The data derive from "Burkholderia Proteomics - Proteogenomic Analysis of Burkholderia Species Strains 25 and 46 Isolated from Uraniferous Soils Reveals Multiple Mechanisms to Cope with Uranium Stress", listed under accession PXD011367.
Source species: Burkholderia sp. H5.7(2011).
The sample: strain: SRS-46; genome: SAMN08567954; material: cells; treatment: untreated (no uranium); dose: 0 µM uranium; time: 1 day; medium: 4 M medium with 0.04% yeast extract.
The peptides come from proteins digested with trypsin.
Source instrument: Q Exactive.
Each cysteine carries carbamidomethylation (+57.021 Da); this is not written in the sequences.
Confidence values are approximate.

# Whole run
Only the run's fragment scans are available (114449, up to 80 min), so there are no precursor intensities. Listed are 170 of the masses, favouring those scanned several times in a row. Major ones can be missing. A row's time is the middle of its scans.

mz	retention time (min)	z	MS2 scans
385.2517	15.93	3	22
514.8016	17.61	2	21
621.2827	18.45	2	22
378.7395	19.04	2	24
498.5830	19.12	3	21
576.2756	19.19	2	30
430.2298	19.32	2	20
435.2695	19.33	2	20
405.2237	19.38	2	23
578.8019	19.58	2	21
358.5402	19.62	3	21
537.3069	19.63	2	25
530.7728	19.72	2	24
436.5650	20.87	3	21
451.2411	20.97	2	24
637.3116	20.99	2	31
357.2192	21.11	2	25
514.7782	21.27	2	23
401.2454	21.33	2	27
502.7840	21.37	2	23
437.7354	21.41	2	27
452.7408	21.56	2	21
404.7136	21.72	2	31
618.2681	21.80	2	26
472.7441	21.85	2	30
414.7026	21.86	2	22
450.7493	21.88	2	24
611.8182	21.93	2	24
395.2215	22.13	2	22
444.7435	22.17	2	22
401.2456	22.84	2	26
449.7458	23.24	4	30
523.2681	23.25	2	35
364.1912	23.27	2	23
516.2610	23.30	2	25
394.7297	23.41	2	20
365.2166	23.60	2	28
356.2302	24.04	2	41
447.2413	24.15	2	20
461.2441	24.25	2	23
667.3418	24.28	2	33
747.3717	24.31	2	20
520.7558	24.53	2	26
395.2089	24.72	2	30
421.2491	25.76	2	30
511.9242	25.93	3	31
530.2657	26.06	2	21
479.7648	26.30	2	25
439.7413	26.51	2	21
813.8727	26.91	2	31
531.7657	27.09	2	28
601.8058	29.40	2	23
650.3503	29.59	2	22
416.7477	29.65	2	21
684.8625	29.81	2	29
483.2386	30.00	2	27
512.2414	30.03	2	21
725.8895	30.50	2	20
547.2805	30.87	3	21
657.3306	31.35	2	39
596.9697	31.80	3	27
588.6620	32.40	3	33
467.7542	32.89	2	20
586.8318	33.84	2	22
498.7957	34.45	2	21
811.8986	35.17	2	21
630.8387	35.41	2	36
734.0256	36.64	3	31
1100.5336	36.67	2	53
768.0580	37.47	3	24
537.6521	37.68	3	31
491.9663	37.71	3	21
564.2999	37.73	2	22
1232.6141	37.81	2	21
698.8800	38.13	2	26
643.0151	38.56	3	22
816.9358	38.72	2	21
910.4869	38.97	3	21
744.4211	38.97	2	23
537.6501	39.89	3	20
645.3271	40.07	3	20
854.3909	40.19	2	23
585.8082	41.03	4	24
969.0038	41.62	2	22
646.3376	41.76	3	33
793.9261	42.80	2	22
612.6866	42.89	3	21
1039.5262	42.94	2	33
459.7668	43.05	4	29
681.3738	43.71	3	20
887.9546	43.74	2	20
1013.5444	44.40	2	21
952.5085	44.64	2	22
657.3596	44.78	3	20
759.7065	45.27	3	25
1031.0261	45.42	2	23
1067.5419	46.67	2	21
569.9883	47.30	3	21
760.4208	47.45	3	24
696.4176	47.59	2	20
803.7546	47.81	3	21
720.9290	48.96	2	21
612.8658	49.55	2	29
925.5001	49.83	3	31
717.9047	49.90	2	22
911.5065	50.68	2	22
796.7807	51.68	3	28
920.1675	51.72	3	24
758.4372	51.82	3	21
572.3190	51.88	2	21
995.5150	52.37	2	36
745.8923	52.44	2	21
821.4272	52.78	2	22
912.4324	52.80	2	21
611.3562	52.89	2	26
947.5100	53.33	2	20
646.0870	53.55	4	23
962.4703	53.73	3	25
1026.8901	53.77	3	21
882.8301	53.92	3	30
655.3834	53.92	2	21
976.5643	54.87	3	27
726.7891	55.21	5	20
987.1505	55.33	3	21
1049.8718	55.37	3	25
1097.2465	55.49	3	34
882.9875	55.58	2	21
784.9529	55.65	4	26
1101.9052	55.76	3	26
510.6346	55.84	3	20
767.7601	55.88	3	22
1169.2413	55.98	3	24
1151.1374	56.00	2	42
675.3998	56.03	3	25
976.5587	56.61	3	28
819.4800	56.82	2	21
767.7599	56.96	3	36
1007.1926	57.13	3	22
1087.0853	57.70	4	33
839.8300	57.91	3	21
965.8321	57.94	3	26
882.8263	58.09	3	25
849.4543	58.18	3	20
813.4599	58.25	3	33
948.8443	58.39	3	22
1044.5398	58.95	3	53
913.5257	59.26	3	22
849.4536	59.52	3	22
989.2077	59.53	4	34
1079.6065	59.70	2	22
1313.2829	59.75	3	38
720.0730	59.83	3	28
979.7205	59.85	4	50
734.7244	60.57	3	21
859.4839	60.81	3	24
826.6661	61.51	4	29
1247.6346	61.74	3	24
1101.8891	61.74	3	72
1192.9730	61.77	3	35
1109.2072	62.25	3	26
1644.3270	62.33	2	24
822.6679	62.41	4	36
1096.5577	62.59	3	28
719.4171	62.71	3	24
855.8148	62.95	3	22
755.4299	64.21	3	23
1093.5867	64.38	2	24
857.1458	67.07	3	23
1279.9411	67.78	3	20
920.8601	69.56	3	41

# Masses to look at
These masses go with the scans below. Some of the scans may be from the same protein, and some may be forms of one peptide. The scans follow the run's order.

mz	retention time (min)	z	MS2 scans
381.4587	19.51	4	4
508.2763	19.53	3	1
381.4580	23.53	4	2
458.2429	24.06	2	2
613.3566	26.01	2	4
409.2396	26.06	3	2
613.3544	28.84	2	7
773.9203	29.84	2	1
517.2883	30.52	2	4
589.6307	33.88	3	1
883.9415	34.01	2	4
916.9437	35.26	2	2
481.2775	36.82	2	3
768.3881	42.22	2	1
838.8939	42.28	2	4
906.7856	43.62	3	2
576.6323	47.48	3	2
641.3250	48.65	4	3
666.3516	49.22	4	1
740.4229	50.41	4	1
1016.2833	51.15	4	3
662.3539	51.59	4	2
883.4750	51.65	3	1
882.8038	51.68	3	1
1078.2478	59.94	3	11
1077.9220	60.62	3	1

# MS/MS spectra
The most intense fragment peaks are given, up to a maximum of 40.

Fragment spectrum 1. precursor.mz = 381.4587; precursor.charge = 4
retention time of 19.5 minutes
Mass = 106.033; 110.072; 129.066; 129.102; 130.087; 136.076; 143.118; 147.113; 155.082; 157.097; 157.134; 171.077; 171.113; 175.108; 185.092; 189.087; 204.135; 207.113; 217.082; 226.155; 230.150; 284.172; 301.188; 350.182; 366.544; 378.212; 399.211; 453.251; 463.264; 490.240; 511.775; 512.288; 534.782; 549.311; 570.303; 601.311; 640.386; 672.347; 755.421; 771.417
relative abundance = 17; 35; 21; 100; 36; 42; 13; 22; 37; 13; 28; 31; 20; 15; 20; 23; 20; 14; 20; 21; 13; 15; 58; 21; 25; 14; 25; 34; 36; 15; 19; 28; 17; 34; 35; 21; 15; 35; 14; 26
Fragment matches:
m/z 129.10: y(1)-H2O
m/z 301.19: y(3)
m/z 136.08: Y immonium
m/z 130.09: y(1)-NH3
m/z 110.07: H immonium
m/z 570.30: y(10)^2+
m/z 453.25: y(8)^2+
m/z 147.11: y(1)
m/z 204.14: y(2)
m/z 534.78: y(9)^2+
m/z 490.24: b(9)-H2O^2+
Best hit: QAALAYHQNPKPGK
Certainty: 0.99
Protein: a variant or close relative of NADP-dependent malic enzyme (C5615_35180, A0A2S8I3G2, Burkholderia cepacia)

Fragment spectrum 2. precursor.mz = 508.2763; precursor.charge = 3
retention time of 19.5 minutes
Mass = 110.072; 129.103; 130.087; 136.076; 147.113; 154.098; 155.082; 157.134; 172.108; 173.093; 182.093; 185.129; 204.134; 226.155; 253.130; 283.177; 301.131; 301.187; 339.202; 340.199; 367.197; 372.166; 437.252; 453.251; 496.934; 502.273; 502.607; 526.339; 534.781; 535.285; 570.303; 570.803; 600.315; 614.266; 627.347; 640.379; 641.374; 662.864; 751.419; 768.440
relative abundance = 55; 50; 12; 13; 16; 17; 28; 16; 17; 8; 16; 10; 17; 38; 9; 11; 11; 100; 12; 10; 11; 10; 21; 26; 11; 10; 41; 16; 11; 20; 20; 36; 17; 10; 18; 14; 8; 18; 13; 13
Same neutral mass as scan 1, in a different charge state and at about the same time. The peaks in common include scan 1's y(1), y(2), y(3), y(8)^2+, y(9)^2+ and y(10)^2+.
Fragment matches:
m/z 301.19: y(3)
m/z 110.07: H immonium
m/z 129.10: y(1)-H2O
m/z 502.61: precursor-NH3^3+
m/z 226.16: PK internal
m/z 155.08: PG internal
m/z 453.25: y(8)^2+
m/z 437.25: b(5)-H2O
m/z 570.30: y(10)^2+
m/z 204.13: y(2)
m/z 172.11: a(2)
m/z 600.32: b(6)-H2O
m/z 526.34: y(5)
m/z 147.11: y(1)
m/z 157.13: AL-CO internal
m/z 182.09: b(2)-H2O
m/z 640.38: y(6)
m/z 751.42: y(7)-NH3
m/z 768.44: y(7)
m/z 136.08: Y immonium
m/z 130.09: y(1)-NH3
m/z 301.13: YH internal
m/z 534.78: y(9)^2+
m/z 367.20: b(4)-NH3
m/z 283.18: y(3)-H2O
m/z 340.20: NPK internal
m/z 502.27: precursor-H2O^3+
m/z 372.17: AYH internal
m/z 185.13: AL internal
m/z 253.13: b(3)-H2O
Best hit: QAALAYHQNPKPGK
Certainty: 0.99
Protein: a variant or close relative of NADP-dependent malic enzyme (C5615_35180, A0A2S8I3G2, Burkholderia cepacia)

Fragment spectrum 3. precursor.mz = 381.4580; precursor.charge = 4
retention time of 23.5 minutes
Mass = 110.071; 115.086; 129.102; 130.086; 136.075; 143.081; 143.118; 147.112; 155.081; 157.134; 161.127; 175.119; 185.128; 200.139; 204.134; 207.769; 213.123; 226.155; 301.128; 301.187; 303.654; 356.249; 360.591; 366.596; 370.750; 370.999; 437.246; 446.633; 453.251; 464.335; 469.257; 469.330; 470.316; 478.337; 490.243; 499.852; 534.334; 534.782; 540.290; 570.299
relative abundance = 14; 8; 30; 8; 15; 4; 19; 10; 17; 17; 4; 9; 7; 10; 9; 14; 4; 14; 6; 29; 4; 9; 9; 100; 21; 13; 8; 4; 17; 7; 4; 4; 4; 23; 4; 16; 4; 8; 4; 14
Same precursor as scan 1, but 4 min later. The peaks in common include that scan's y(1), y(2), y(3), y(8)^2+, y(9)^2+ and y(10)^2+.
Fragment matches:
m/z 129.10: y(1)-H2O
m/z 301.19: y(3)
m/z 453.25: y(8)^2+
m/z 136.08: Y immonium
m/z 110.07: H immonium
m/z 570.30: y(10)^2+
m/z 147.11: y(1)
m/z 204.13: y(2)
m/z 534.78: y(9)^2+
m/z 130.09: y(1)-NH3
m/z 437.25: b(5)-H2O
m/z 490.24: b(9)-H2O^2+
Best hit: QAALAYHQNPKPGK
Certainty: 0.90
Protein: a variant or close relative of NADP-dependent malic enzyme (C5615_35180, A0A2S8I3G2, Burkholderia cepacia)

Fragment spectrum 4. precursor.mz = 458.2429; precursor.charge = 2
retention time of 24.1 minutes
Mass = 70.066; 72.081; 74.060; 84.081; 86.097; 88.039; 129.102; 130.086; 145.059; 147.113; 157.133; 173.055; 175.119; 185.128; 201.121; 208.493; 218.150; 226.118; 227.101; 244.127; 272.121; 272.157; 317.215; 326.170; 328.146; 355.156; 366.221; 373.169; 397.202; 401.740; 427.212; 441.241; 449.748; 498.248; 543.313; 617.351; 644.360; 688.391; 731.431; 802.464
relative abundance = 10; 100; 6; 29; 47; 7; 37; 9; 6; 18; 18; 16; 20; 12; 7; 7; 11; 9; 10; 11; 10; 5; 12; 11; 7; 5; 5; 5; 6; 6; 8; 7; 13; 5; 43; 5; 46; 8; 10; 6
Fragment matches:
m/z 72.08: V immonium
m/z 644.36: y(6)
m/z 543.31: y(5)
m/z 129.10: y(1)-H2O
m/z 84.08: K-NH3 immonium
m/z 147.11: y(1)
m/z 173.06: b(2)
m/z 317.22: y(3)
m/z 218.15: y(2)
m/z 244.13: a(3)
m/z 326.17: PEV internal
m/z 227.10: PE internal
m/z 70.07: P immonium
m/z 272.12: b(3)
m/z 130.09: y(1)-NH3
m/z 201.12: y(2)-NH3
m/z 88.04: a(1)
m/z 74.06: T immonium
m/z 145.06: a(2)
m/z 373.17: b(4)
m/z 272.16: y(5)^2+
m/z 355.16: b(4)-H2O
Best hit: DGVTPEVAK
Certainty: 0.99
Protein: NADP-dependent malic enzyme (C5615_35180, A0A2S8I3G2, Burkholderia cepacia)

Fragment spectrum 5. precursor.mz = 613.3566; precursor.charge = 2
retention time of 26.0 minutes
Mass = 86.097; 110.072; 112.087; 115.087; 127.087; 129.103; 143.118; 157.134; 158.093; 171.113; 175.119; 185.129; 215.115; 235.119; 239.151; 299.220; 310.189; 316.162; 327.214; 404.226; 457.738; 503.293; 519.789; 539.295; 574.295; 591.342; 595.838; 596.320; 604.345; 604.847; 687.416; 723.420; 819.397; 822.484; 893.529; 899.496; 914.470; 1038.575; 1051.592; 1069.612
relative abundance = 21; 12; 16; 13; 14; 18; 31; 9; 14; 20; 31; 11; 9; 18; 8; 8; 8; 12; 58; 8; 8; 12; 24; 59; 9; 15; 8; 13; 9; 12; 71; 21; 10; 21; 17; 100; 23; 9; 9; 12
Fragment matches:
m/z 899.50: y(9)
m/z 687.42: y(7)
m/z 539.30: b(5)
m/z 327.21: b(3)
m/z 143.12: a(2)
m/z 175.12: y(1)
m/z 519.79: y(10)-NH3^2+
m/z 822.48: b(8)
m/z 86.10: L/I immonium
m/z 723.42: b(7)
m/z 171.11: b(2)
m/z 893.53: b(9)
m/z 112.09: R-NH3 immonium
m/z 158.09: y(1)-NH3
m/z 316.16: y(3)-NH3
m/z 604.85: precursor-NH3^2+
m/z 503.29: y(5)
m/z 185.13: AI internal
m/z 215.12: y(2)-NH3
m/z 157.13: AI-CO internal
m/z 1051.59: b(11)
m/z 604.35: precursor-H2O^2+
m/z 1038.58: y(10)-NH3
m/z 404.23: y(4)
m/z 310.19: b(3)-NH3
m/z 299.22: a(3)
Best hit: AVRPDAIVATGR
Certainty: 0.99
Protein: NADP-dependent malic enzyme (C5615_35180, A0A2S8I3G2, Burkholderia cepacia)

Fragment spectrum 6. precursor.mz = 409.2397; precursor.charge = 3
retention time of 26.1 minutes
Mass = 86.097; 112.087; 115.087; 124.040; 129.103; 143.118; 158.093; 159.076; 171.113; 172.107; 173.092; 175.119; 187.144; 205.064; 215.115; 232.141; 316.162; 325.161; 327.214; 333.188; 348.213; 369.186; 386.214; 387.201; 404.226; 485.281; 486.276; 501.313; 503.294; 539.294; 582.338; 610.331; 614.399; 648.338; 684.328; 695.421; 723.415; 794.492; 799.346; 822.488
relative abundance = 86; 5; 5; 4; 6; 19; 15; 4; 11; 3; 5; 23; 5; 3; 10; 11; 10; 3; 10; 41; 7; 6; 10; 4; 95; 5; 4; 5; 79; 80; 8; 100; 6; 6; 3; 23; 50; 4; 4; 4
Same neutral mass as scan 5, in a different charge state and at about the same time. The peaks in common include that scan's b(2), b(3), b(5), b(7), b(8), y(1), y(4) and y(5).
Fragment matches:
m/z 610.33: b(6)
m/z 404.23: y(4)
m/z 86.10: L/I immonium
m/z 539.29: b(5)
m/z 503.29: y(5)
m/z 723.42: b(7)
m/z 333.19: y(3)
m/z 175.12: y(1)
m/z 695.42: a(7)
m/z 143.12: a(2)
m/z 158.09: y(1)-NH3
m/z 171.11: b(2)
m/z 232.14: y(2)
m/z 327.21: b(3)
m/z 386.21: y(4)-H2O
m/z 316.16: y(3)-NH3
m/z 215.12: y(2)-NH3
m/z 582.34: a(6)
m/z 369.19: RPD internal
m/z 173.09: AT internal
m/z 485.28: y(5)-H2O
m/z 112.09: R-NH3 immonium
m/z 387.20: y(4)-NH3
m/z 822.49: b(8)
m/z 159.08: TG internal
m/z 794.49: a(8)
Best hit: AVRPDAIVATGR
Certainty: 0.99
Protein: NADP-dependent malic enzyme (C5615_35180, A0A2S8I3G2, Burkholderia cepacia)

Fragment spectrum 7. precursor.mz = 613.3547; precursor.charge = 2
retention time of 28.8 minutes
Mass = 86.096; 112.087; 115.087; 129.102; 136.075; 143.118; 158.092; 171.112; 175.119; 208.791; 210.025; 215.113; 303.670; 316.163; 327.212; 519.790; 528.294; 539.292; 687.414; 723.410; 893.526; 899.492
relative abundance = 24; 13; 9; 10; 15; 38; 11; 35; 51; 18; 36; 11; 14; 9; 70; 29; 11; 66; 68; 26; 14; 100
Same neutral mass as scan 6, at another charge, but 3 min later. Recurring here: scan 6's b(2), b(3), b(5), b(7) and y(1).
Fragment matches:
m/z 899.49: y(9)
m/z 327.21: b(3)
m/z 687.41: y(7)
m/z 539.29: b(5)
m/z 175.12: y(1)
m/z 143.12: a(2)
m/z 171.11: b(2)
m/z 519.79: y(10)-NH3^2+
m/z 723.41: b(7)
m/z 86.10: L/I immonium
m/z 893.53: b(9)
m/z 112.09: R-NH3 immonium
m/z 528.29: y(10)^2+
m/z 215.11: y(2)-NH3
m/z 158.09: y(1)-NH3
m/z 316.16: y(3)-NH3
Best hit: AVRPDAIVATGR
Certainty: 0.99
Protein: NADP-dependent malic enzyme (C5615_35180, A0A2S8I3G2, Burkholderia cepacia)

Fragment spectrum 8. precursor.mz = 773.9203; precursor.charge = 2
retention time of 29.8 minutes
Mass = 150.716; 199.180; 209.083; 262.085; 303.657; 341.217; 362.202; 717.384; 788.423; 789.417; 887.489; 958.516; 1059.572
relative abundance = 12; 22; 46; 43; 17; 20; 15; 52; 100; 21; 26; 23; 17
Fragment matches:
m/z 788.42: y(8)
m/z 717.38: y(7)
m/z 262.09: NM[+15.9949] internal
m/z 887.49: y(9)
m/z 958.52: y(10)
m/z 199.18: a(2)
m/z 341.22: b(3)
m/z 1059.57: y(11)
m/z 362.20: y(3)
Best hit: IINM[+15.9949]TAVAAANVNTK
Certainty: 0.99
Protein: NADP-dependent malic enzyme (C5615_35180, A0A2S8I3G2, Burkholderia cepacia)

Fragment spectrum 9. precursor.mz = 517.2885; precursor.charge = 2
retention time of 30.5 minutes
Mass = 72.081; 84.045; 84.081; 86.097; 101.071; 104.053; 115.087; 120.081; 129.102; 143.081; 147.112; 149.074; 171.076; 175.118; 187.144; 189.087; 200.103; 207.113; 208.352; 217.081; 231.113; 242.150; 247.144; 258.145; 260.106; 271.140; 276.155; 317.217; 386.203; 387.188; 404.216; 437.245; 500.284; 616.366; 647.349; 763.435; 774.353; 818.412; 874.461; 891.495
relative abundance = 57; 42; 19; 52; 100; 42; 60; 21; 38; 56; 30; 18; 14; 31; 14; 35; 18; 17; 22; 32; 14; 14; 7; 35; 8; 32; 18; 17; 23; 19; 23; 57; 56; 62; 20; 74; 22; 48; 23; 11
Fragment matches:
m/z 101.07: Q immonium
m/z 763.44: y(6)
m/z 616.37: y(5)
m/z 115.09: a(2)
m/z 72.08: V immonium
m/z 437.25: y(7)-H2O^2+
m/z 143.08: b(2)
m/z 86.10: L/I immonium
m/z 84.05: E-H2O immonium
m/z 129.10: y(1)-H2O
m/z 258.15: y(2)-H2O
m/z 271.14: b(3)
m/z 147.11: y(1)
m/z 874.46: y(7)-NH3
m/z 386.20: y(3)-H2O
m/z 404.22: y(3)
m/z 120.08: F immonium
m/z 387.19: y(3)-NH3
m/z 84.08: K-NH3 immonium
m/z 276.16: y(2)
m/z 200.10: AQ internal
m/z 242.15: LQ internal
m/z 891.50: y(7)
m/z 247.14: FV internal
Best hit: AAQFVLQEK
Certainty: 0.99
Protein: NADP-dependent malic enzyme (C5615_35180, A0A2S8I3G2, Burkholderia cepacia)

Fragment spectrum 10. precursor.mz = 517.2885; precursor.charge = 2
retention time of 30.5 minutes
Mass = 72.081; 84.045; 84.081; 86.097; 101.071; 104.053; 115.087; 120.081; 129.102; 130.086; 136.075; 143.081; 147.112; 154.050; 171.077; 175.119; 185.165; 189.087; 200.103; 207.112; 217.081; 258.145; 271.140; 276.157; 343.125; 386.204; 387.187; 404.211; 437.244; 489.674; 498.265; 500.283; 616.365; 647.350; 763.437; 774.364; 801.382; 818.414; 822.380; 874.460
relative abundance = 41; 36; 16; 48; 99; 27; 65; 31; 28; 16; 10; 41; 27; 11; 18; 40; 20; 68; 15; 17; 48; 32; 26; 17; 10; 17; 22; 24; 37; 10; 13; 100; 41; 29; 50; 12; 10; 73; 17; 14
Same precursor as scan 9 and at about the same time. Recurring here: scan 9's b(2), b(3), y(1), y(2), y(3), y(5) and y(6).
Fragment matches:
m/z 101.07: Q immonium
m/z 115.09: a(2)
m/z 763.44: y(6)
m/z 86.10: L/I immonium
m/z 72.08: V immonium
m/z 616.37: y(5)
m/z 143.08: b(2)
m/z 437.24: y(7)-H2O^2+
m/z 84.05: E-H2O immonium
m/z 258.15: y(2)-H2O
m/z 120.08: F immonium
m/z 129.10: y(1)-H2O
m/z 147.11: y(1)
m/z 271.14: b(3)
m/z 404.21: y(3)
m/z 387.19: y(3)-NH3
m/z 276.16: y(2)
m/z 386.20: y(3)-H2O
m/z 84.08: K-NH3 immonium
m/z 130.09: y(1)-NH3
m/z 200.10: AQ internal
m/z 874.46: y(7)-NH3
Best hit: AAQFVLQEK
Certainty: 0.99
Protein: NADP-dependent malic enzyme (C5615_35180, A0A2S8I3G2, Burkholderia cepacia)

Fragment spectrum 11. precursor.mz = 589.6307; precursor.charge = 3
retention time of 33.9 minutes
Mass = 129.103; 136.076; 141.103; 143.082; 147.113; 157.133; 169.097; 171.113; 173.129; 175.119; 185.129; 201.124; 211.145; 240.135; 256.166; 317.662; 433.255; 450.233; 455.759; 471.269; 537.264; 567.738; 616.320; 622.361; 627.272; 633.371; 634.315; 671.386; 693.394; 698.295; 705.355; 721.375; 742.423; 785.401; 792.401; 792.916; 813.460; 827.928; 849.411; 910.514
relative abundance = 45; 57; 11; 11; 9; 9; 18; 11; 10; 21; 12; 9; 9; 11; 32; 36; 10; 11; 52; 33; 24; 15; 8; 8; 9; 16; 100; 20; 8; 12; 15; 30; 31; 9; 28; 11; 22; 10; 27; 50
Fragment matches: none
Best hit: not identified

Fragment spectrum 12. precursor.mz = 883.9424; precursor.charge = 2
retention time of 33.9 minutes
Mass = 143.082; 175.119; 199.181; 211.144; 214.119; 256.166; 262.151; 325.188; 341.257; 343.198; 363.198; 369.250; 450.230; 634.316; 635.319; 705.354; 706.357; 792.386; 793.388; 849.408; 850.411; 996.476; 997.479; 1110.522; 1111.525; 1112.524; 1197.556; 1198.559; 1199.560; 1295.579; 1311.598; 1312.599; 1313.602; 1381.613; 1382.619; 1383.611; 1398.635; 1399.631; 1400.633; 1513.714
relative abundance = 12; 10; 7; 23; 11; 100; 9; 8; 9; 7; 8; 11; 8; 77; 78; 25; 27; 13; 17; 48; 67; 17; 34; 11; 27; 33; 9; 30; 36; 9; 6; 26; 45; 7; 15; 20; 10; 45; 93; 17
Fragment matches: none
Best hit: none found

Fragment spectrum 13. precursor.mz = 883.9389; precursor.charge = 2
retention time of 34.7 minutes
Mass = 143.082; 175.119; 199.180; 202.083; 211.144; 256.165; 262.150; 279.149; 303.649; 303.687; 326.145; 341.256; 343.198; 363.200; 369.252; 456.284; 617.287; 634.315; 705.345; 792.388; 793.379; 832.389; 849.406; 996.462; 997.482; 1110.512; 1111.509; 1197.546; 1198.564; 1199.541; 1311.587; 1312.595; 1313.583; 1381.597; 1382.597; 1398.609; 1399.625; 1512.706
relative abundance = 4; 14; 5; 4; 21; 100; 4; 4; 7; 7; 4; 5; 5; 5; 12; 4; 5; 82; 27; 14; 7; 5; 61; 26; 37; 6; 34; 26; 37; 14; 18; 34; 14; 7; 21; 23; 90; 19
Fragment matches: none
Best hit: no peptide assigned

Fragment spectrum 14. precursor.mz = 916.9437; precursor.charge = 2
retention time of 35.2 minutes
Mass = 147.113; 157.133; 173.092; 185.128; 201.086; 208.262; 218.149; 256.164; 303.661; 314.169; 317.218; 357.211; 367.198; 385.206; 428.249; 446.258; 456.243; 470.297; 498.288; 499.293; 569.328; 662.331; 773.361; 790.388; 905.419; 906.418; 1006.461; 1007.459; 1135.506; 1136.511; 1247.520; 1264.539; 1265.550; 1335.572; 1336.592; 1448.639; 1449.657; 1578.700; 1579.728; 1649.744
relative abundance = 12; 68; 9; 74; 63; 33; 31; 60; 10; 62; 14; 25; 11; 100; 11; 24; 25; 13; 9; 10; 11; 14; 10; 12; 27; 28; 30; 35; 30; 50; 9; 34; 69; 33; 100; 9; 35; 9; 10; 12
Fragment matches:
m/z 385.21: b(4)
m/z 185.13: b(2)
m/z 157.13: a(2)
m/z 201.09: AE internal
m/z 314.17: IAE internal
m/z 256.16: b(3)
m/z 1007.46: y(9) isotope
m/z 1264.54: y(11)
m/z 1335.57: y(12)
m/z 218.15: y(2)
m/z 1006.46: y(9)
m/z 1135.51: y(10)
m/z 906.42: y(8) isotope
m/z 905.42: y(8)
m/z 357.21: a(4)
m/z 446.26: y(4)
m/z 662.33: y(6)
m/z 317.22: y(3)
m/z 470.30: a(5)
m/z 790.39: y(7)
m/z 147.11: y(1)
m/z 569.33: b(6)
m/z 367.20: b(4)-H2O
m/z 428.25: y(4)-H2O
m/z 773.36: y(7)-NH3
m/z 173.09: AE-CO internal
m/z 498.29: b(5)
m/z 1247.52: y(11)-NH3
Best hit: AIAELAEETDQSEEVAK
Certainty: 0.99
Protein: NADP-dependent malic enzyme (C5615_35180, A0A2S8I3G2, Burkholderia cepacia) (or a close relative)

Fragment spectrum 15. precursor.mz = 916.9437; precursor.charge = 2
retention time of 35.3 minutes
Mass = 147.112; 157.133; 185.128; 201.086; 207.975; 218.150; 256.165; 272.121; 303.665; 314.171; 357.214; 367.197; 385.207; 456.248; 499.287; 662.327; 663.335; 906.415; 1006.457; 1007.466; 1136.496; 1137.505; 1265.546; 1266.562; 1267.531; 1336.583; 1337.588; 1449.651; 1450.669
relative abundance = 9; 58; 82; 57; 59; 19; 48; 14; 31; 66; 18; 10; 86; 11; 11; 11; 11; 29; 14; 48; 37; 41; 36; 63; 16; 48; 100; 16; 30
The same precursor as scan 14 and at about the same time. Shared peaks include that scan's b(2), b(3), b(4), y(1), y(2), y(6) and y(9).
Fragment matches:
m/z 385.21: b(4)
m/z 185.13: b(2)
m/z 314.17: IAE internal
m/z 157.13: a(2)
m/z 256.17: b(3)
m/z 218.15: y(2)
m/z 357.21: a(4)
m/z 1006.46: y(9)
m/z 662.33: y(6)
m/z 367.20: b(4)-H2O
m/z 147.11: y(1)
Best hit: AIAELAEETDQSEEVAK
Certainty: 0.90
Protein: NADP-dependent malic enzyme (C5615_35180, A0A2S8I3G2, Burkholderia cepacia) (or a close relative)

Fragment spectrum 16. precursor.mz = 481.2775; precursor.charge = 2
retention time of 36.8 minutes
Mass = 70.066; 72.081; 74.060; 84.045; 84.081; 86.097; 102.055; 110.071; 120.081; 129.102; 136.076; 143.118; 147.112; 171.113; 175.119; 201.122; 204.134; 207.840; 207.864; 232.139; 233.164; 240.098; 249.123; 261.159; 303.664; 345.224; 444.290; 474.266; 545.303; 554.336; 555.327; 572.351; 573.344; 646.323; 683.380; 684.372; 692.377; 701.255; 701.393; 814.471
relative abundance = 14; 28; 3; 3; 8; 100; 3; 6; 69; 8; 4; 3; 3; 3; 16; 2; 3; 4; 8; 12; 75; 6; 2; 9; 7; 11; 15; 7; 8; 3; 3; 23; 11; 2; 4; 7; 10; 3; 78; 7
Fragment matches:
m/z 86.10: L/I immonium
m/z 701.39: y(6)
m/z 233.16: a(2)
m/z 120.08: F immonium
m/z 72.08: V immonium
m/z 572.35: y(5)
m/z 175.12: y(1)
m/z 444.29: y(4)
m/z 232.14: y(2)
m/z 345.22: y(3)
m/z 261.16: b(2)
m/z 814.47: y(7)
m/z 684.37: y(6)-NH3
m/z 683.38: y(6)-H2O
m/z 102.06: E immonium
m/z 555.33: y(5)-NH3
m/z 84.05: E-H2O immonium
m/z 143.12: LG-CO internal
m/z 171.11: LG internal
Best hit: FIEQVLGR
Certainty: 0.99
Protein: NADP-dependent malic enzyme (C5615_35180, A0A2S8I3G2, Burkholderia cepacia)

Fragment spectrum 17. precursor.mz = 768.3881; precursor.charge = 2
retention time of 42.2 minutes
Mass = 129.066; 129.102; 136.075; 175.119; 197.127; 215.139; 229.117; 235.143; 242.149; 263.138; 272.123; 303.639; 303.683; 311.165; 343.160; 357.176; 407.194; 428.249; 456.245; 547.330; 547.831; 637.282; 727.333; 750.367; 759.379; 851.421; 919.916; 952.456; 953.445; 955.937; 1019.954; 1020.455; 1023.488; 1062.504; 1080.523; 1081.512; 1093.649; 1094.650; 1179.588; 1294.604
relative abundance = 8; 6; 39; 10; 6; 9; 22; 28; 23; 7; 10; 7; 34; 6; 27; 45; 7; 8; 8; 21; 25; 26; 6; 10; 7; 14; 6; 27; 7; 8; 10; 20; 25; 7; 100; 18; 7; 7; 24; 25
Fragment matches:
m/z 1080.52: y(10)
m/z 357.18: b(4)
m/z 343.16: DVGA internal
m/z 952.46: y(8)
m/z 637.28: y(5)
m/z 1294.60: y(12)
m/z 1023.49: y(9)
m/z 1179.59: y(11)
m/z 242.15: b(3)
m/z 229.12: LD internal
m/z 851.42: y(7)
m/z 750.37: y(6)
m/z 272.12: DVG internal
m/z 215.14: TI internal
m/z 456.25: b(5)
m/z 428.25: a(5)
m/z 129.07: b(2)
m/z 407.19: y(3)
m/z 1062.50: y(10)-H2O
m/z 759.38: precursor-H2O^2+
m/z 197.13: TI-H2O internal
m/z 129.10: y(1)-H2O
Best hit: GALDVGATTITEEMK
Certainty: 0.99
Protein: NADP-dependent malic enzyme (C5615_35180, A0A2S8I3G2, Burkholderia cepacia)

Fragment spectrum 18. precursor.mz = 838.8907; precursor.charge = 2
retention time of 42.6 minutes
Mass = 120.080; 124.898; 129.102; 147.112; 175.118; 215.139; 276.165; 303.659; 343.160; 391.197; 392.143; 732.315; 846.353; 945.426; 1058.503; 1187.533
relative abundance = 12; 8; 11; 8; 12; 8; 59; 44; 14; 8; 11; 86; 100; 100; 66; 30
Fragment matches:
m/z 945.43: y(8)
m/z 846.35: y(7)
m/z 732.32: y(6)
m/z 1058.50: y(9)
m/z 276.17: y(2)
m/z 1187.53: y(10)
m/z 343.16: b(4)
m/z 175.12: y(1)
m/z 120.08: F immonium
m/z 392.14: DFE internal
m/z 391.20: y(3)
Best hit: AGVDFEIVNPEDDTR
Certainty: 0.99
Protein: NADP-dependent malic enzyme (C5615_35180, A0A2S8I3G2, Burkholderia cepacia)

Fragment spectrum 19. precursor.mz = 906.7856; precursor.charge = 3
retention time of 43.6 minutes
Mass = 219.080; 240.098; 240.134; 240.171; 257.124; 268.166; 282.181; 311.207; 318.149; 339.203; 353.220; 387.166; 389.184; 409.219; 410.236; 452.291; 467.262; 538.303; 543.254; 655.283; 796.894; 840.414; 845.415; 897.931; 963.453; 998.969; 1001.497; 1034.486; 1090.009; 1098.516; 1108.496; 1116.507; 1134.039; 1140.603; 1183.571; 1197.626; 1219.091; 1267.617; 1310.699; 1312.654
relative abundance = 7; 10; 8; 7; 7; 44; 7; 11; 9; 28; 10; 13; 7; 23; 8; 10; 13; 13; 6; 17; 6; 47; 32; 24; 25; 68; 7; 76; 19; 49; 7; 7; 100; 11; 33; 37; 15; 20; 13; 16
Fragment matches:
m/z 1134.04: y(21)^2+
m/z 1034.49: y(19)^2+
m/z 998.97: y(18)^2+
m/z 1098.52: y(20)^2+
m/z 840.41: y(15)^2+
m/z 268.17: PAV internal
m/z 1183.57: b(13)
m/z 845.42: y(24)^3+
m/z 339.20: PIQ internal
m/z 963.45: y(17)^2+
m/z 897.93: y(16)^2+
m/z 409.22: y(3)
m/z 1267.62: y(24)^2+
m/z 1090.01: y(20)-NH3^2+
m/z 655.28: y(5)
m/z 1219.09: y(23)^2+
m/z 467.26: PAVAQ internal
m/z 538.30: PAVAQA internal
m/z 452.29: b(5)
m/z 353.22: b(4)
m/z 240.13: APA internal
m/z 1108.50: y(9)
m/z 282.18: b(3)
m/z 796.89: y(14)^2+
Best hit: IAPAVAQAAMDSGVATRPIQDMDAYR
Certainty: 0.99
Protein: NADP-dependent malic enzyme (C5615_35180, A0A2S8I3G2, Burkholderia cepacia)

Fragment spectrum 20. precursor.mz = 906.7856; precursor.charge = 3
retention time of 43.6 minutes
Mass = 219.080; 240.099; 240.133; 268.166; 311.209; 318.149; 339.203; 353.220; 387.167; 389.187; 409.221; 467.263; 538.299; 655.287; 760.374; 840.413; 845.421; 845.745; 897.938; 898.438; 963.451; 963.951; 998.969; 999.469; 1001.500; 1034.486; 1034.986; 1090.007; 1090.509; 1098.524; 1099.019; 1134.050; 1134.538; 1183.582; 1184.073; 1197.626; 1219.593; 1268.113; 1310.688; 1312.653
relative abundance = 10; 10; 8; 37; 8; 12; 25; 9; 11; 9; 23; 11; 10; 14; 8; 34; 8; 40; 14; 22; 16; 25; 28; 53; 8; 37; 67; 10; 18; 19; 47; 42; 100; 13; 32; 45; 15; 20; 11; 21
Same precursor as scan 19 and at about the same time. Shared peaks include that scan's y(3), y(5), y(15)^2+, y(16)^2+, y(17)^2+, y(18)^2+, y(19)^2+ and y(20)^2+.
Fragment matches:
m/z 1034.99: y(19)^2+ isotope
m/z 999.47: y(18)^2+ isotope
m/z 1099.02: y(20)^2+ isotope
m/z 268.17: PAV internal
m/z 1034.49: y(19)^2+
m/z 840.41: y(15)^2+
m/z 998.97: y(18)^2+
m/z 963.95: y(17)^2+ isotope
m/z 339.20: PIQ internal
m/z 409.22: y(3)
m/z 898.44: y(16)^2+ isotope
m/z 1098.52: y(20)^2+
m/z 1090.51: y(9)-H2O
m/z 963.45: y(17)^2+
m/z 655.29: y(5)
m/z 897.94: y(16)^2+
m/z 1183.58: b(13)
m/z 467.26: PAVAQ internal
m/z 1090.01: y(20)-NH3^2+
m/z 538.30: PAVAQA internal
m/z 353.22: b(4)
m/z 240.13: APA internal
Best hit: IAPAVAQAAMDSGVATRPIQDMDAYR
Certainty: 0.90
Protein: NADP-dependent malic enzyme (C5615_35180, A0A2S8I3G2, Burkholderia cepacia)

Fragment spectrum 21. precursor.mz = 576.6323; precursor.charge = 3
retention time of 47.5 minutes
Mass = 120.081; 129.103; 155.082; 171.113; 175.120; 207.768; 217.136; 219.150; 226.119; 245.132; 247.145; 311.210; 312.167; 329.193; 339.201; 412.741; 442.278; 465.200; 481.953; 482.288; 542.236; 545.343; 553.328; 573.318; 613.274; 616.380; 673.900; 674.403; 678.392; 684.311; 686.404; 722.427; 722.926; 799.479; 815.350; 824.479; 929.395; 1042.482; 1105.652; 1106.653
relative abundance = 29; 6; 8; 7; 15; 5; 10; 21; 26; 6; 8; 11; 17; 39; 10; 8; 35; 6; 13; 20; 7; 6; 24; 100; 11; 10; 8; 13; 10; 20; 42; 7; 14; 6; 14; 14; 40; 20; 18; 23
Fragment matches:
m/z 573.32: y(5)
m/z 686.40: y(6)
m/z 929.40: b(9)
m/z 329.19: y(3)
m/z 442.28: y(4)
m/z 120.08: F immonium
m/z 684.31: b(7)
m/z 1042.48: b(10)
m/z 312.17: y(3)-NH3
m/z 175.12: y(1)
m/z 815.35: b(8)
m/z 613.27: b(6)
m/z 217.14: LM-CO internal
m/z 155.08: PG internal
m/z 542.24: b(5)
m/z 245.13: LM internal
m/z 799.48: y(7)
m/z 465.20: b(9)^2+
Best hit: GAEHFAAMNLLMLPGR
Certainty: 0.99
Protein: NADP-dependent malic enzyme (C5615_35180, A0A2S8I3G2, Burkholderia cepacia)

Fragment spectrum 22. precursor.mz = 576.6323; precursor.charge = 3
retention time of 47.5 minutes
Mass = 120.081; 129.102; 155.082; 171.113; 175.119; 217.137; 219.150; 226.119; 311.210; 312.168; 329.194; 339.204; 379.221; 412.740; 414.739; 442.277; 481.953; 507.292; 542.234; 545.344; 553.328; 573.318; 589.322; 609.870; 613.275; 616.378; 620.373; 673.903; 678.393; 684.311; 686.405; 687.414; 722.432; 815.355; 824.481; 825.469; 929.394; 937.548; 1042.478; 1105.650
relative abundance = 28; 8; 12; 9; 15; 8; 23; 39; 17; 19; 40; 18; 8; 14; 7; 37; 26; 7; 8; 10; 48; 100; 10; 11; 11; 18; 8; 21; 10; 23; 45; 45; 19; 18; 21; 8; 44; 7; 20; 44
The same precursor as scan 21 and at about the same time. The peaks in common include scan 21's b(8), b(9), b(10), y(1), y(3), y(4), y(5) and y(6).
Fragment matches:
m/z 573.32: y(5)
m/z 686.41: y(6)
m/z 929.39: b(9)
m/z 329.19: y(3)
m/z 442.28: y(4)
m/z 120.08: F immonium
m/z 684.31: b(7)
m/z 1042.48: b(10)
m/z 312.17: y(3)-NH3
m/z 815.36: b(8)
m/z 175.12: y(1)
m/z 155.08: PG internal
m/z 613.28: b(6)
m/z 542.23: b(5)
Best hit: GAEHFAAMNLLMLPGR
Certainty: 0.99
Protein: NADP-dependent malic enzyme (C5615_35180, A0A2S8I3G2, Burkholderia cepacia)

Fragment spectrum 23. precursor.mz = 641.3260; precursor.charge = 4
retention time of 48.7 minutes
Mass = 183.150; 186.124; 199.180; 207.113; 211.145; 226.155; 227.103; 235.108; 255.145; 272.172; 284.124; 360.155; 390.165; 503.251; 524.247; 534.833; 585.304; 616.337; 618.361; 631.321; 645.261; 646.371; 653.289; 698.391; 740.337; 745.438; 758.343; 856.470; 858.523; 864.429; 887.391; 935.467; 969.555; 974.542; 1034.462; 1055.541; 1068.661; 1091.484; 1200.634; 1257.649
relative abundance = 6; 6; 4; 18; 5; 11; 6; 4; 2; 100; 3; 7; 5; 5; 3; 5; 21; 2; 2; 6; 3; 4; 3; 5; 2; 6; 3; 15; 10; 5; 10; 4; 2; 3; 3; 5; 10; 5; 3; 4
Fragment matches:
m/z 272.17: y(2)
m/z 585.30: PKPFD internal
m/z 207.11: a(2)
m/z 856.47: y(7)
m/z 226.16: PK internal
m/z 887.39: b(8)
m/z 360.16: PFD internal
m/z 631.32: y(5)
m/z 183.15: IP-CO internal
m/z 227.10: PE internal
m/z 211.15: IP internal
m/z 503.25: PEYL internal
m/z 390.17: PEY internal
m/z 1091.48: b(10)
m/z 235.11: b(2)
m/z 284.12: GPE internal
m/z 758.34: b(7)
m/z 645.26: b(6)
m/z 1034.46: b(9)
m/z 255.15: y(2)-NH3
m/z 616.34: PEYLI internal
m/z 740.34: b(7)-H2O
m/z 969.56: y(8)
Best hit: AYEGHSLEFGPEYLIPKPFDPR
Certainty: 0.90
Protein: NADP-dependent malic enzyme (C5615_35180, A0A2S8I3G2, Burkholderia cepacia)

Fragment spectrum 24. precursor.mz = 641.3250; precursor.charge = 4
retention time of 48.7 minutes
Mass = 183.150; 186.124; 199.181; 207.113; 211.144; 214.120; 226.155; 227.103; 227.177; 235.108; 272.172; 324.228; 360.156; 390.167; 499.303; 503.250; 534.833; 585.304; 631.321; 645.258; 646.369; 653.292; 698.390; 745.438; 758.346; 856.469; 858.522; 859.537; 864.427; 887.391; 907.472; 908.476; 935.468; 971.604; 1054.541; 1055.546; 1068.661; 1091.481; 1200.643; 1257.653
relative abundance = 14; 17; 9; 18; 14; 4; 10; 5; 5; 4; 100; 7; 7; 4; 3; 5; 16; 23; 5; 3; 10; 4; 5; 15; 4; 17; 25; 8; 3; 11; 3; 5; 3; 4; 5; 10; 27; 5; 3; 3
The same precursor as scan 23 and at about the same time. The peaks in common include scan 23's b(2), b(6), b(7), b(8), b(10), y(2), y(5) and y(7).
Fragment matches:
m/z 272.17: y(2)
m/z 585.30: PKPFD internal
m/z 207.11: a(2)
m/z 856.47: y(7)
m/z 887.39: b(8)
m/z 360.16: PFD internal
m/z 324.23: LIP internal
m/z 631.32: y(5)
m/z 503.25: PEYL internal
m/z 1091.48: b(10)
m/z 390.17: PEY internal
m/z 235.11: b(2)
m/z 758.35: b(7)
m/z 645.26: b(6)
Best hit: AYEGHSLEFGPEYLIPKPFDPR
Certainty: 0.90
Protein: NADP-dependent malic enzyme (C5615_35180, A0A2S8I3G2, Burkholderia cepacia)

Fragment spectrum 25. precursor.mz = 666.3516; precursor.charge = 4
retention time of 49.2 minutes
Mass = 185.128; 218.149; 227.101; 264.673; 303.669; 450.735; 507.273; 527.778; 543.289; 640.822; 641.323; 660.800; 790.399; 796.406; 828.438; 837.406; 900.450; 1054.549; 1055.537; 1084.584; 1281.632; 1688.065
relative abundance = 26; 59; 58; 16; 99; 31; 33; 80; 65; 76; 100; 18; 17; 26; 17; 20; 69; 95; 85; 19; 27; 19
Fragment matches:
m/z 641.32: y(11)^2+ isotope
m/z 1054.55: y(9)
m/z 527.78: y(9)^2+
m/z 640.82: y(11)^2+
m/z 900.45: b(8)
m/z 218.15: y(2)
m/z 227.10: PE internal
m/z 507.27: b(9)^2+
m/z 450.74: b(8)^2+
m/z 796.41: b(15)-NH3^2+
m/z 185.13: LA internal
m/z 1084.58: b(10)
Best hit: TM[+15.9949]GDRPLILALANPEPEIRPEDAK
Certainty: 0.90
Protein: NADP-dependent malic enzyme (C5615_35180, A0A2S8I3G2, Burkholderia cepacia)

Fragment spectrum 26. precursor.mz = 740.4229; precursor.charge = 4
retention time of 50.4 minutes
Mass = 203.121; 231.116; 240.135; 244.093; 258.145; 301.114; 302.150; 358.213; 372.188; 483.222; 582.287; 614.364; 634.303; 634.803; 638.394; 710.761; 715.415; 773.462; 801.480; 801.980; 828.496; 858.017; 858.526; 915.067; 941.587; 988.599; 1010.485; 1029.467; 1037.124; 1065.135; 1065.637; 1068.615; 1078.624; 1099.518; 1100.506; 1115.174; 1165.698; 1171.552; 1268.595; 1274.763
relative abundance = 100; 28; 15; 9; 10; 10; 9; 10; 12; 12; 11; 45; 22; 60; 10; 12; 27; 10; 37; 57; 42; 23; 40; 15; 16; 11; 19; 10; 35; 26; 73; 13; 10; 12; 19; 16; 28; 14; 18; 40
Fragment matches:
m/z 203.12: a(2)
m/z 801.98: y(16)^2+ isotope
m/z 614.36: y(6)
m/z 828.50: y(8)
m/z 1274.76: y(12)
m/z 858.53: y(17)^2+ isotope
m/z 801.48: y(16)^2+
m/z 231.12: b(2)
m/z 715.42: y(7)
m/z 1065.14: y(21)^2+
m/z 858.02: y(17)^2+
m/z 941.59: y(9)
m/z 240.14: PAA internal
m/z 258.15: GVT internal
m/z 358.21: y(7)^2+
m/z 301.11: GGEG internal
m/z 244.09: GGE internal
m/z 302.15: GPF internal
Best hit: MVGGEGVTVGPFLLGAAKPVHILTPAATVR
Certainty: 0.90
Protein: a variant or close relative of NADP-dependent malic enzyme (C5615_35180, A0A2S8I3G2, Burkholderia cepacia)

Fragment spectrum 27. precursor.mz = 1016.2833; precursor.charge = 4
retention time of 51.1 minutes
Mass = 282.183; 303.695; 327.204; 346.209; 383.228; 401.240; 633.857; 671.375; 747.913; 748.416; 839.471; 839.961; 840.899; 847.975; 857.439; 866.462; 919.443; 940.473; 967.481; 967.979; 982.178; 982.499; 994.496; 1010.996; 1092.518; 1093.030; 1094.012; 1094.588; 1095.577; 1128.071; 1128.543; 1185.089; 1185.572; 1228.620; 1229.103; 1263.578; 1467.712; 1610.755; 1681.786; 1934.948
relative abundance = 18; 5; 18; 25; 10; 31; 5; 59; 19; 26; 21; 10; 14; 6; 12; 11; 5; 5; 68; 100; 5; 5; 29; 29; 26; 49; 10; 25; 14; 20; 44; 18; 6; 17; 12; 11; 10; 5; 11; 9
Fragment matches:
m/z 967.98: y(19)^2+ isotope
m/z 967.48: y(19)^2+
m/z 671.38: y(6)
m/z 401.24: b(4)
m/z 994.50: y(9)
m/z 1011.00: y(20)^2+
m/z 1092.52: y(21)^2+
m/z 748.42: b(14)^2+ isotope
m/z 346.21: y(3)
m/z 839.47: b(16)-NH3^2+
m/z 747.91: b(14)^2+
m/z 282.18: b(3)-H2O
m/z 327.20: PTK internal
m/z 840.90: y(16)^2+
m/z 857.44: y(8)
m/z 383.23: b(4)-H2O
m/z 1467.71: y(13)
m/z 847.98: b(16)^2+
m/z 633.86: b(12)^2+
Best hit: ISVTPTKPLSNQLDLSLAYSPGVAAACEAIHADPLDAQK
Certainty: 0.90
Protein: NADP-dependent malic enzyme (C5615_35180, A0A2S8I3G2, Burkholderia cepacia)

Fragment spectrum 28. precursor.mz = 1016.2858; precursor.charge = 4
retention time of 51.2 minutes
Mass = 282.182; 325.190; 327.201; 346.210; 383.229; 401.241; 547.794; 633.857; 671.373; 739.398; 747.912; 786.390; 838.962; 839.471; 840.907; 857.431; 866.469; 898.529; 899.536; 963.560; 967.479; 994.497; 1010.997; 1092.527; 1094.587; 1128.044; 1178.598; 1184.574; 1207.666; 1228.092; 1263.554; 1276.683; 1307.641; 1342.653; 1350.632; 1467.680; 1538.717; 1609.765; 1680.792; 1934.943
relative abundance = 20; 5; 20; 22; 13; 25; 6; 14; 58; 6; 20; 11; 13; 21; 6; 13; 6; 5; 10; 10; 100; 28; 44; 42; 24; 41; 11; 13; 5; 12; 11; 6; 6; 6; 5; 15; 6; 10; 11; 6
Same precursor as scan 27 and at about the same time. Recurring here: scan 27's y(6), y(8), y(9), y(13), y(16)^2+, y(19)^2+, y(20)^2+ and y(21)^2+.
Fragment matches:
m/z 967.48: y(19)^2+
m/z 671.37: y(6)
m/z 1011.00: y(20)^2+
m/z 1092.53: y(21)^2+
m/z 1128.04: y(22)^2+
m/z 994.50: y(9)
m/z 401.24: b(4)
m/z 346.21: y(3)
m/z 839.47: b(16)-NH3^2+
m/z 747.91: b(14)^2+
m/z 327.20: PTK internal
m/z 282.18: b(3)-H2O
m/z 1467.68: y(13)
m/z 633.86: b(12)^2+
m/z 383.23: b(4)-H2O
m/z 857.43: y(8)
m/z 838.96: b(16)-H2O^2+
m/z 1184.57: y(23)^2+
m/z 1228.09: y(24)^2+
m/z 786.39: y(7)
m/z 1178.60: y(11)
m/z 1680.79: y(16)
m/z 1609.77: y(15)
m/z 1307.64: y(12)
m/z 840.91: y(16)^2+
m/z 1538.72: y(14)
m/z 739.40: b(14)-NH3^2+
m/z 325.19: PGVA internal
Best hit: ISVTPTKPLSNQLDLSLAYSPGVAAACEAIHADPLDAQK
Certainty: 0.99
Protein: NADP-dependent malic enzyme (C5615_35180, A0A2S8I3G2, Burkholderia cepacia)

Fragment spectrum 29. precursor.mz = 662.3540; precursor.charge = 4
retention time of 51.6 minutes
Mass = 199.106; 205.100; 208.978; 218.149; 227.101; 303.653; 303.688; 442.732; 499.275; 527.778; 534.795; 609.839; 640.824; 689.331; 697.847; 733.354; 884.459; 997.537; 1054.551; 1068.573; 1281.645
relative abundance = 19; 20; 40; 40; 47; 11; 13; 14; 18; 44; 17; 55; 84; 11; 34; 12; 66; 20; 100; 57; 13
Relative to scan 25, this peptide measures about 15.99 Da lighter. Shared peaks include scan 25's y(2), y(9), y(9)^2+ and y(11)^2+. Moved by the same mass, divided by the ion's charge: that scan's b(8) to 884.46, b(8)^2+ to 442.73, b(9)^2+ to 499.28, b(10) to 1068.57.
Fragment matches:
m/z 1054.55: y(9)
m/z 640.82: y(11)^2+
m/z 884.46: b(8)
m/z 1068.57: b(10)
m/z 227.10: PE internal
m/z 527.78: y(9)^2+
m/z 218.15: y(2)
m/z 697.85: y(12)^2+
m/z 205.10: a(2)
m/z 997.54: b(9)
m/z 199.11: PE-CO internal
m/z 499.28: b(9)^2+
m/z 534.80: b(10)^2+
m/z 442.73: b(8)^2+
m/z 733.35: y(13)^2+
m/z 689.33: y(12)-NH3^2+
Best hit: TMGDRPLILALANPEPEIRPEDAK
Certainty: 0.90
Protein: NADP-dependent malic enzyme (C5615_35180, A0A2S8I3G2, Burkholderia cepacia)

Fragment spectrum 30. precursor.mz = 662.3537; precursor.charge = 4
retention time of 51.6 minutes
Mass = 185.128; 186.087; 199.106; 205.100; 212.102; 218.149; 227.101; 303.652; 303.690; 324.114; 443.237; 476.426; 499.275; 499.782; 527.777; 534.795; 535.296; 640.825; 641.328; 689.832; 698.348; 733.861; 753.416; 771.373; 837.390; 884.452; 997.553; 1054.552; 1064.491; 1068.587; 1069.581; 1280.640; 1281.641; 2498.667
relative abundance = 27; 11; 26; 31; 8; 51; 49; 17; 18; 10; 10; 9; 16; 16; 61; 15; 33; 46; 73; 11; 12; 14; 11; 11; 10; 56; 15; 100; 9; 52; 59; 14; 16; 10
Same precursor as scan 29 and at about the same time. Recurring here: scan 29's b(9), b(9)^2+, b(10), b(10)^2+, y(2), y(9), y(9)^2+ and y(11)^2+.
Fragment matches:
m/z 1054.55: y(9)
m/z 527.78: y(9)^2+
m/z 1069.58: b(10) isotope
m/z 884.45: b(8)
m/z 1068.59: b(10)
m/z 218.15: y(2)
m/z 227.10: PE internal
m/z 640.83: y(11)^2+
m/z 205.10: a(2)
m/z 185.13: LA internal
m/z 199.11: PE-CO internal
m/z 1281.64: y(11) isotope
m/z 499.28: b(9)^2+
m/z 997.55: b(9)
m/z 534.80: b(10)^2+
m/z 1280.64: y(11)
m/z 698.35: y(6)-NH3
m/z 186.09: AN internal
m/z 771.37: b(7)
m/z 212.10: NP internal
Best hit: TMGDRPLILALANPEPEIRPEDAK
Certainty: 0.90
Protein: NADP-dependent malic enzyme (C5615_35180, A0A2S8I3G2, Burkholderia cepacia)

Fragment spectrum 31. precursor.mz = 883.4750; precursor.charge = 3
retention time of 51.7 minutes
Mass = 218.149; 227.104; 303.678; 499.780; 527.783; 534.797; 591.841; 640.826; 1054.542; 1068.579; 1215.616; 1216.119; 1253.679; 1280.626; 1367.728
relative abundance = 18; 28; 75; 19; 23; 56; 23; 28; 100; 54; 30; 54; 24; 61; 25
Fragment matches:
m/z 1054.54: y(9)
m/z 1280.63: y(11)
m/z 534.80: b(10)^2+
m/z 1068.58: b(10)
m/z 1216.12: b(22)^2+ isotope
m/z 1215.62: b(22)^2+
m/z 227.10: PE internal
m/z 640.83: y(11)^2+
m/z 1367.73: b(13)
m/z 527.78: y(9)^2+
m/z 218.15: y(2)
Best hit: TMGDRPLILALAN[+0.9840]PEPEIRPEDAK picked at isotope +1
Certainty: 0.55
Protein: NADP-dependent malic enzyme (C5615_35180, A0A2S8I3G2, Burkholderia cepacia), if the peptide is right

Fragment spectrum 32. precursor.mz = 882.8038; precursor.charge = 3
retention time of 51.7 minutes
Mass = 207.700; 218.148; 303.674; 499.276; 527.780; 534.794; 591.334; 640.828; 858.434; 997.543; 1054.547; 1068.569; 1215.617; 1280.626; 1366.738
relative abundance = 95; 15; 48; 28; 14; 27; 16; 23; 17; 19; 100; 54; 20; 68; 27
The same neutral mass as scan 29, in a different charge state and at about the same time. Shared peaks include scan 29's b(9), b(9)^2+, b(10), b(10)^2+, y(2), y(9), y(9)^2+ and y(11)^2+.
Fragment matches:
m/z 1054.55: y(9)
m/z 1280.63: y(11)
m/z 1068.57: b(10)
m/z 499.28: b(9)^2+
m/z 534.79: b(10)^2+
m/z 1366.74: b(13)
m/z 640.83: y(11)^2+
m/z 997.54: b(9)
m/z 591.33: b(11)^2+
m/z 218.15: y(2)
m/z 527.78: y(9)^2+
Best hit: TMGDRPLILALANPEPEIRPEDAK
Certainty: 0.90
Protein: NADP-dependent malic enzyme (C5615_35180, A0A2S8I3G2, Burkholderia cepacia)

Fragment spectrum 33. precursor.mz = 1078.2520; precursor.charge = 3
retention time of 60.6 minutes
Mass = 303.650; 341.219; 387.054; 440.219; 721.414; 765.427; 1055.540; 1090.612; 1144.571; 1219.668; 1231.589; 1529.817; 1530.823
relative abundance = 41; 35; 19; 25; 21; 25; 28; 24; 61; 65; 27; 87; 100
Fragment matches:
m/z 1530.82: y(14) isotope
m/z 1529.82: y(14)
m/z 1219.67: y(11)
m/z 341.22: NLL internal
m/z 1231.59: b(13)
m/z 765.43: y(14)^2+
m/z 1090.61: y(10)
m/z 721.41: y(6)
Best hit: AAFPGTTLTGEANLLIMPNVEAANIAYNLLK picked at isotope +2
Certainty: 0.60
Protein: a variant or close relative of NADP-dependent malic enzyme (C5615_35180, A0A2S8I3G2, Burkholderia cepacia), if the peptide is right

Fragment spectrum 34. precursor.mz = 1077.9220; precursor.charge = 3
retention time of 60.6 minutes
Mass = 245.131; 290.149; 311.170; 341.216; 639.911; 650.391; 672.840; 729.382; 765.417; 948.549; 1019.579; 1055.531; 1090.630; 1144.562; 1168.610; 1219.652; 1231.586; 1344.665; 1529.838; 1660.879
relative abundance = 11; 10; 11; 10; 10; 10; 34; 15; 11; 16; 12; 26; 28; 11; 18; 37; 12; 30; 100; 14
Fragment matches:
m/z 1529.84: y(14)
m/z 1219.65: y(11)
m/z 1344.67: b(14)
m/z 1090.63: y(10)
m/z 948.55: y(8)
m/z 1660.88: y(15)
m/z 1019.58: y(9)
m/z 1231.59: b(13)
m/z 311.17: PNV internal
m/z 245.13: IM internal
m/z 765.42: y(14)^2+
m/z 650.39: y(5)
m/z 341.22: NLL internal
m/z 290.15: b(3)
Best hit: AAFPGTTLTGEANLLIMPNVEAANIAYNLLK picked at isotope +1
Certainty: 0.90
Protein: a variant or close relative of NADP-dependent malic enzyme (C5615_35180, A0A2S8I3G2, Burkholderia cepacia)

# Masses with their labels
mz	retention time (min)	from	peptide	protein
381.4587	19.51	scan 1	QAALAYHQNPKPGK	a variant or close relative of NADP-dependent malic enzyme (A0A2S8I3G2)
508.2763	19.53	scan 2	QAALAYHQNPKPGK	a variant or close relative of NADP-dependent malic enzyme (A0A2S8I3G2)
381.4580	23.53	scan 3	QAALAYHQNPKPGK	a variant or close relative of NADP-dependent malic enzyme (A0A2S8I3G2)
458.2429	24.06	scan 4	DGVTPEVAK	NADP-dependent malic enzyme (A0A2S8I3G2)
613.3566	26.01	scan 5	AVRPDAIVATGR	NADP-dependent malic enzyme (A0A2S8I3G2)
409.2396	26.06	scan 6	AVRPDAIVATGR	NADP-dependent malic enzyme (A0A2S8I3G2)
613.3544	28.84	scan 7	AVRPDAIVATGR	NADP-dependent malic enzyme (A0A2S8I3G2)
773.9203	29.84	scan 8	IINM[+15.9949]TAVAAANVNTK	NADP-dependent malic enzyme (A0A2S8I3G2)
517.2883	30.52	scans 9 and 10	AAQFVLQEK	NADP-dependent malic enzyme (A0A2S8I3G2)
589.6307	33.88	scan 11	no label	-
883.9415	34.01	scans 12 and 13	no label	-
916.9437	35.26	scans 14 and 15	AIAELAEETDQSEEVAK	NADP-dependent malic enzyme (A0A2S8I3G2) (or a close relative)
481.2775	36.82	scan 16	FIEQVLGR	NADP-dependent malic enzyme (A0A2S8I3G2)
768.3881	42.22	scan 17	GALDVGATTITEEMK	NADP-dependent malic enzyme (A0A2S8I3G2)
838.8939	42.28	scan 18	AGVDFEIVNPEDDTR	NADP-dependent malic enzyme (A0A2S8I3G2)
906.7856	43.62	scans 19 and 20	IAPAVAQAAMDSGVATRPIQDMDAYR	NADP-dependent malic enzyme (A0A2S8I3G2)
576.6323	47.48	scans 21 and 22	GAEHFAAMNLLMLPGR	NADP-dependent malic enzyme (A0A2S8I3G2)
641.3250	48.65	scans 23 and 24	AYEGHSLEFGPEYLIPKPFDPR	NADP-dependent malic enzyme (A0A2S8I3G2)
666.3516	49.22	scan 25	TM[+15.9949]GDRPLILALANPEPEIRPEDAK	NADP-dependent malic enzyme (A0A2S8I3G2)
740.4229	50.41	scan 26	MVGGEGVTVGPFLLGAAKPVHILTPAATVR	a variant or close relative of NADP-dependent malic enzyme (A0A2S8I3G2)
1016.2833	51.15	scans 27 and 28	ISVTPTKPLSNQLDLSLAYSPGVAAACEAIHADPLDAQK	NADP-dependent malic enzyme (A0A2S8I3G2)
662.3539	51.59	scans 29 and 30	TMGDRPLILALANPEPEIRPEDAK	NADP-dependent malic enzyme (A0A2S8I3G2)
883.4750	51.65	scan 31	TMGDRPLILALAN[+0.9840]PEPEIRPEDAK picked at isotope +1 (uncertain)	NADP-dependent malic enzyme (A0A2S8I3G2), if the peptide is right
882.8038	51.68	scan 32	TMGDRPLILALANPEPEIRPEDAK	NADP-dependent malic enzyme (A0A2S8I3G2)
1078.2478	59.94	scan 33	AAFPGTTLTGEANLLIMPNVEAANIAYNLLK picked at isotope +2 (uncertain)	a variant or close relative of NADP-dependent malic enzyme (A0A2S8I3G2), if the peptide is right
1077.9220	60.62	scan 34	AAFPGTTLTGEANLLIMPNVEAANIAYNLLK picked at isotope +1	a variant or close relative of NADP-dependent malic enzyme (A0A2S8I3G2)

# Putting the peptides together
- Scans 1, 2, 3, 4, 5, 6, 7, 8, 9, 10, 14, 15, 16, 17, 18, 19, 20, 21, 22, 23, 24, 25, 26, 27, 28, 29, 30, 32 and 34: 16 peptides of NADP-dependent malic enzyme (C5615_35180, A0A2S8I3G2, Burkholderia cepacia) or of its close relatives. Scans 31 and 33 may belong here too.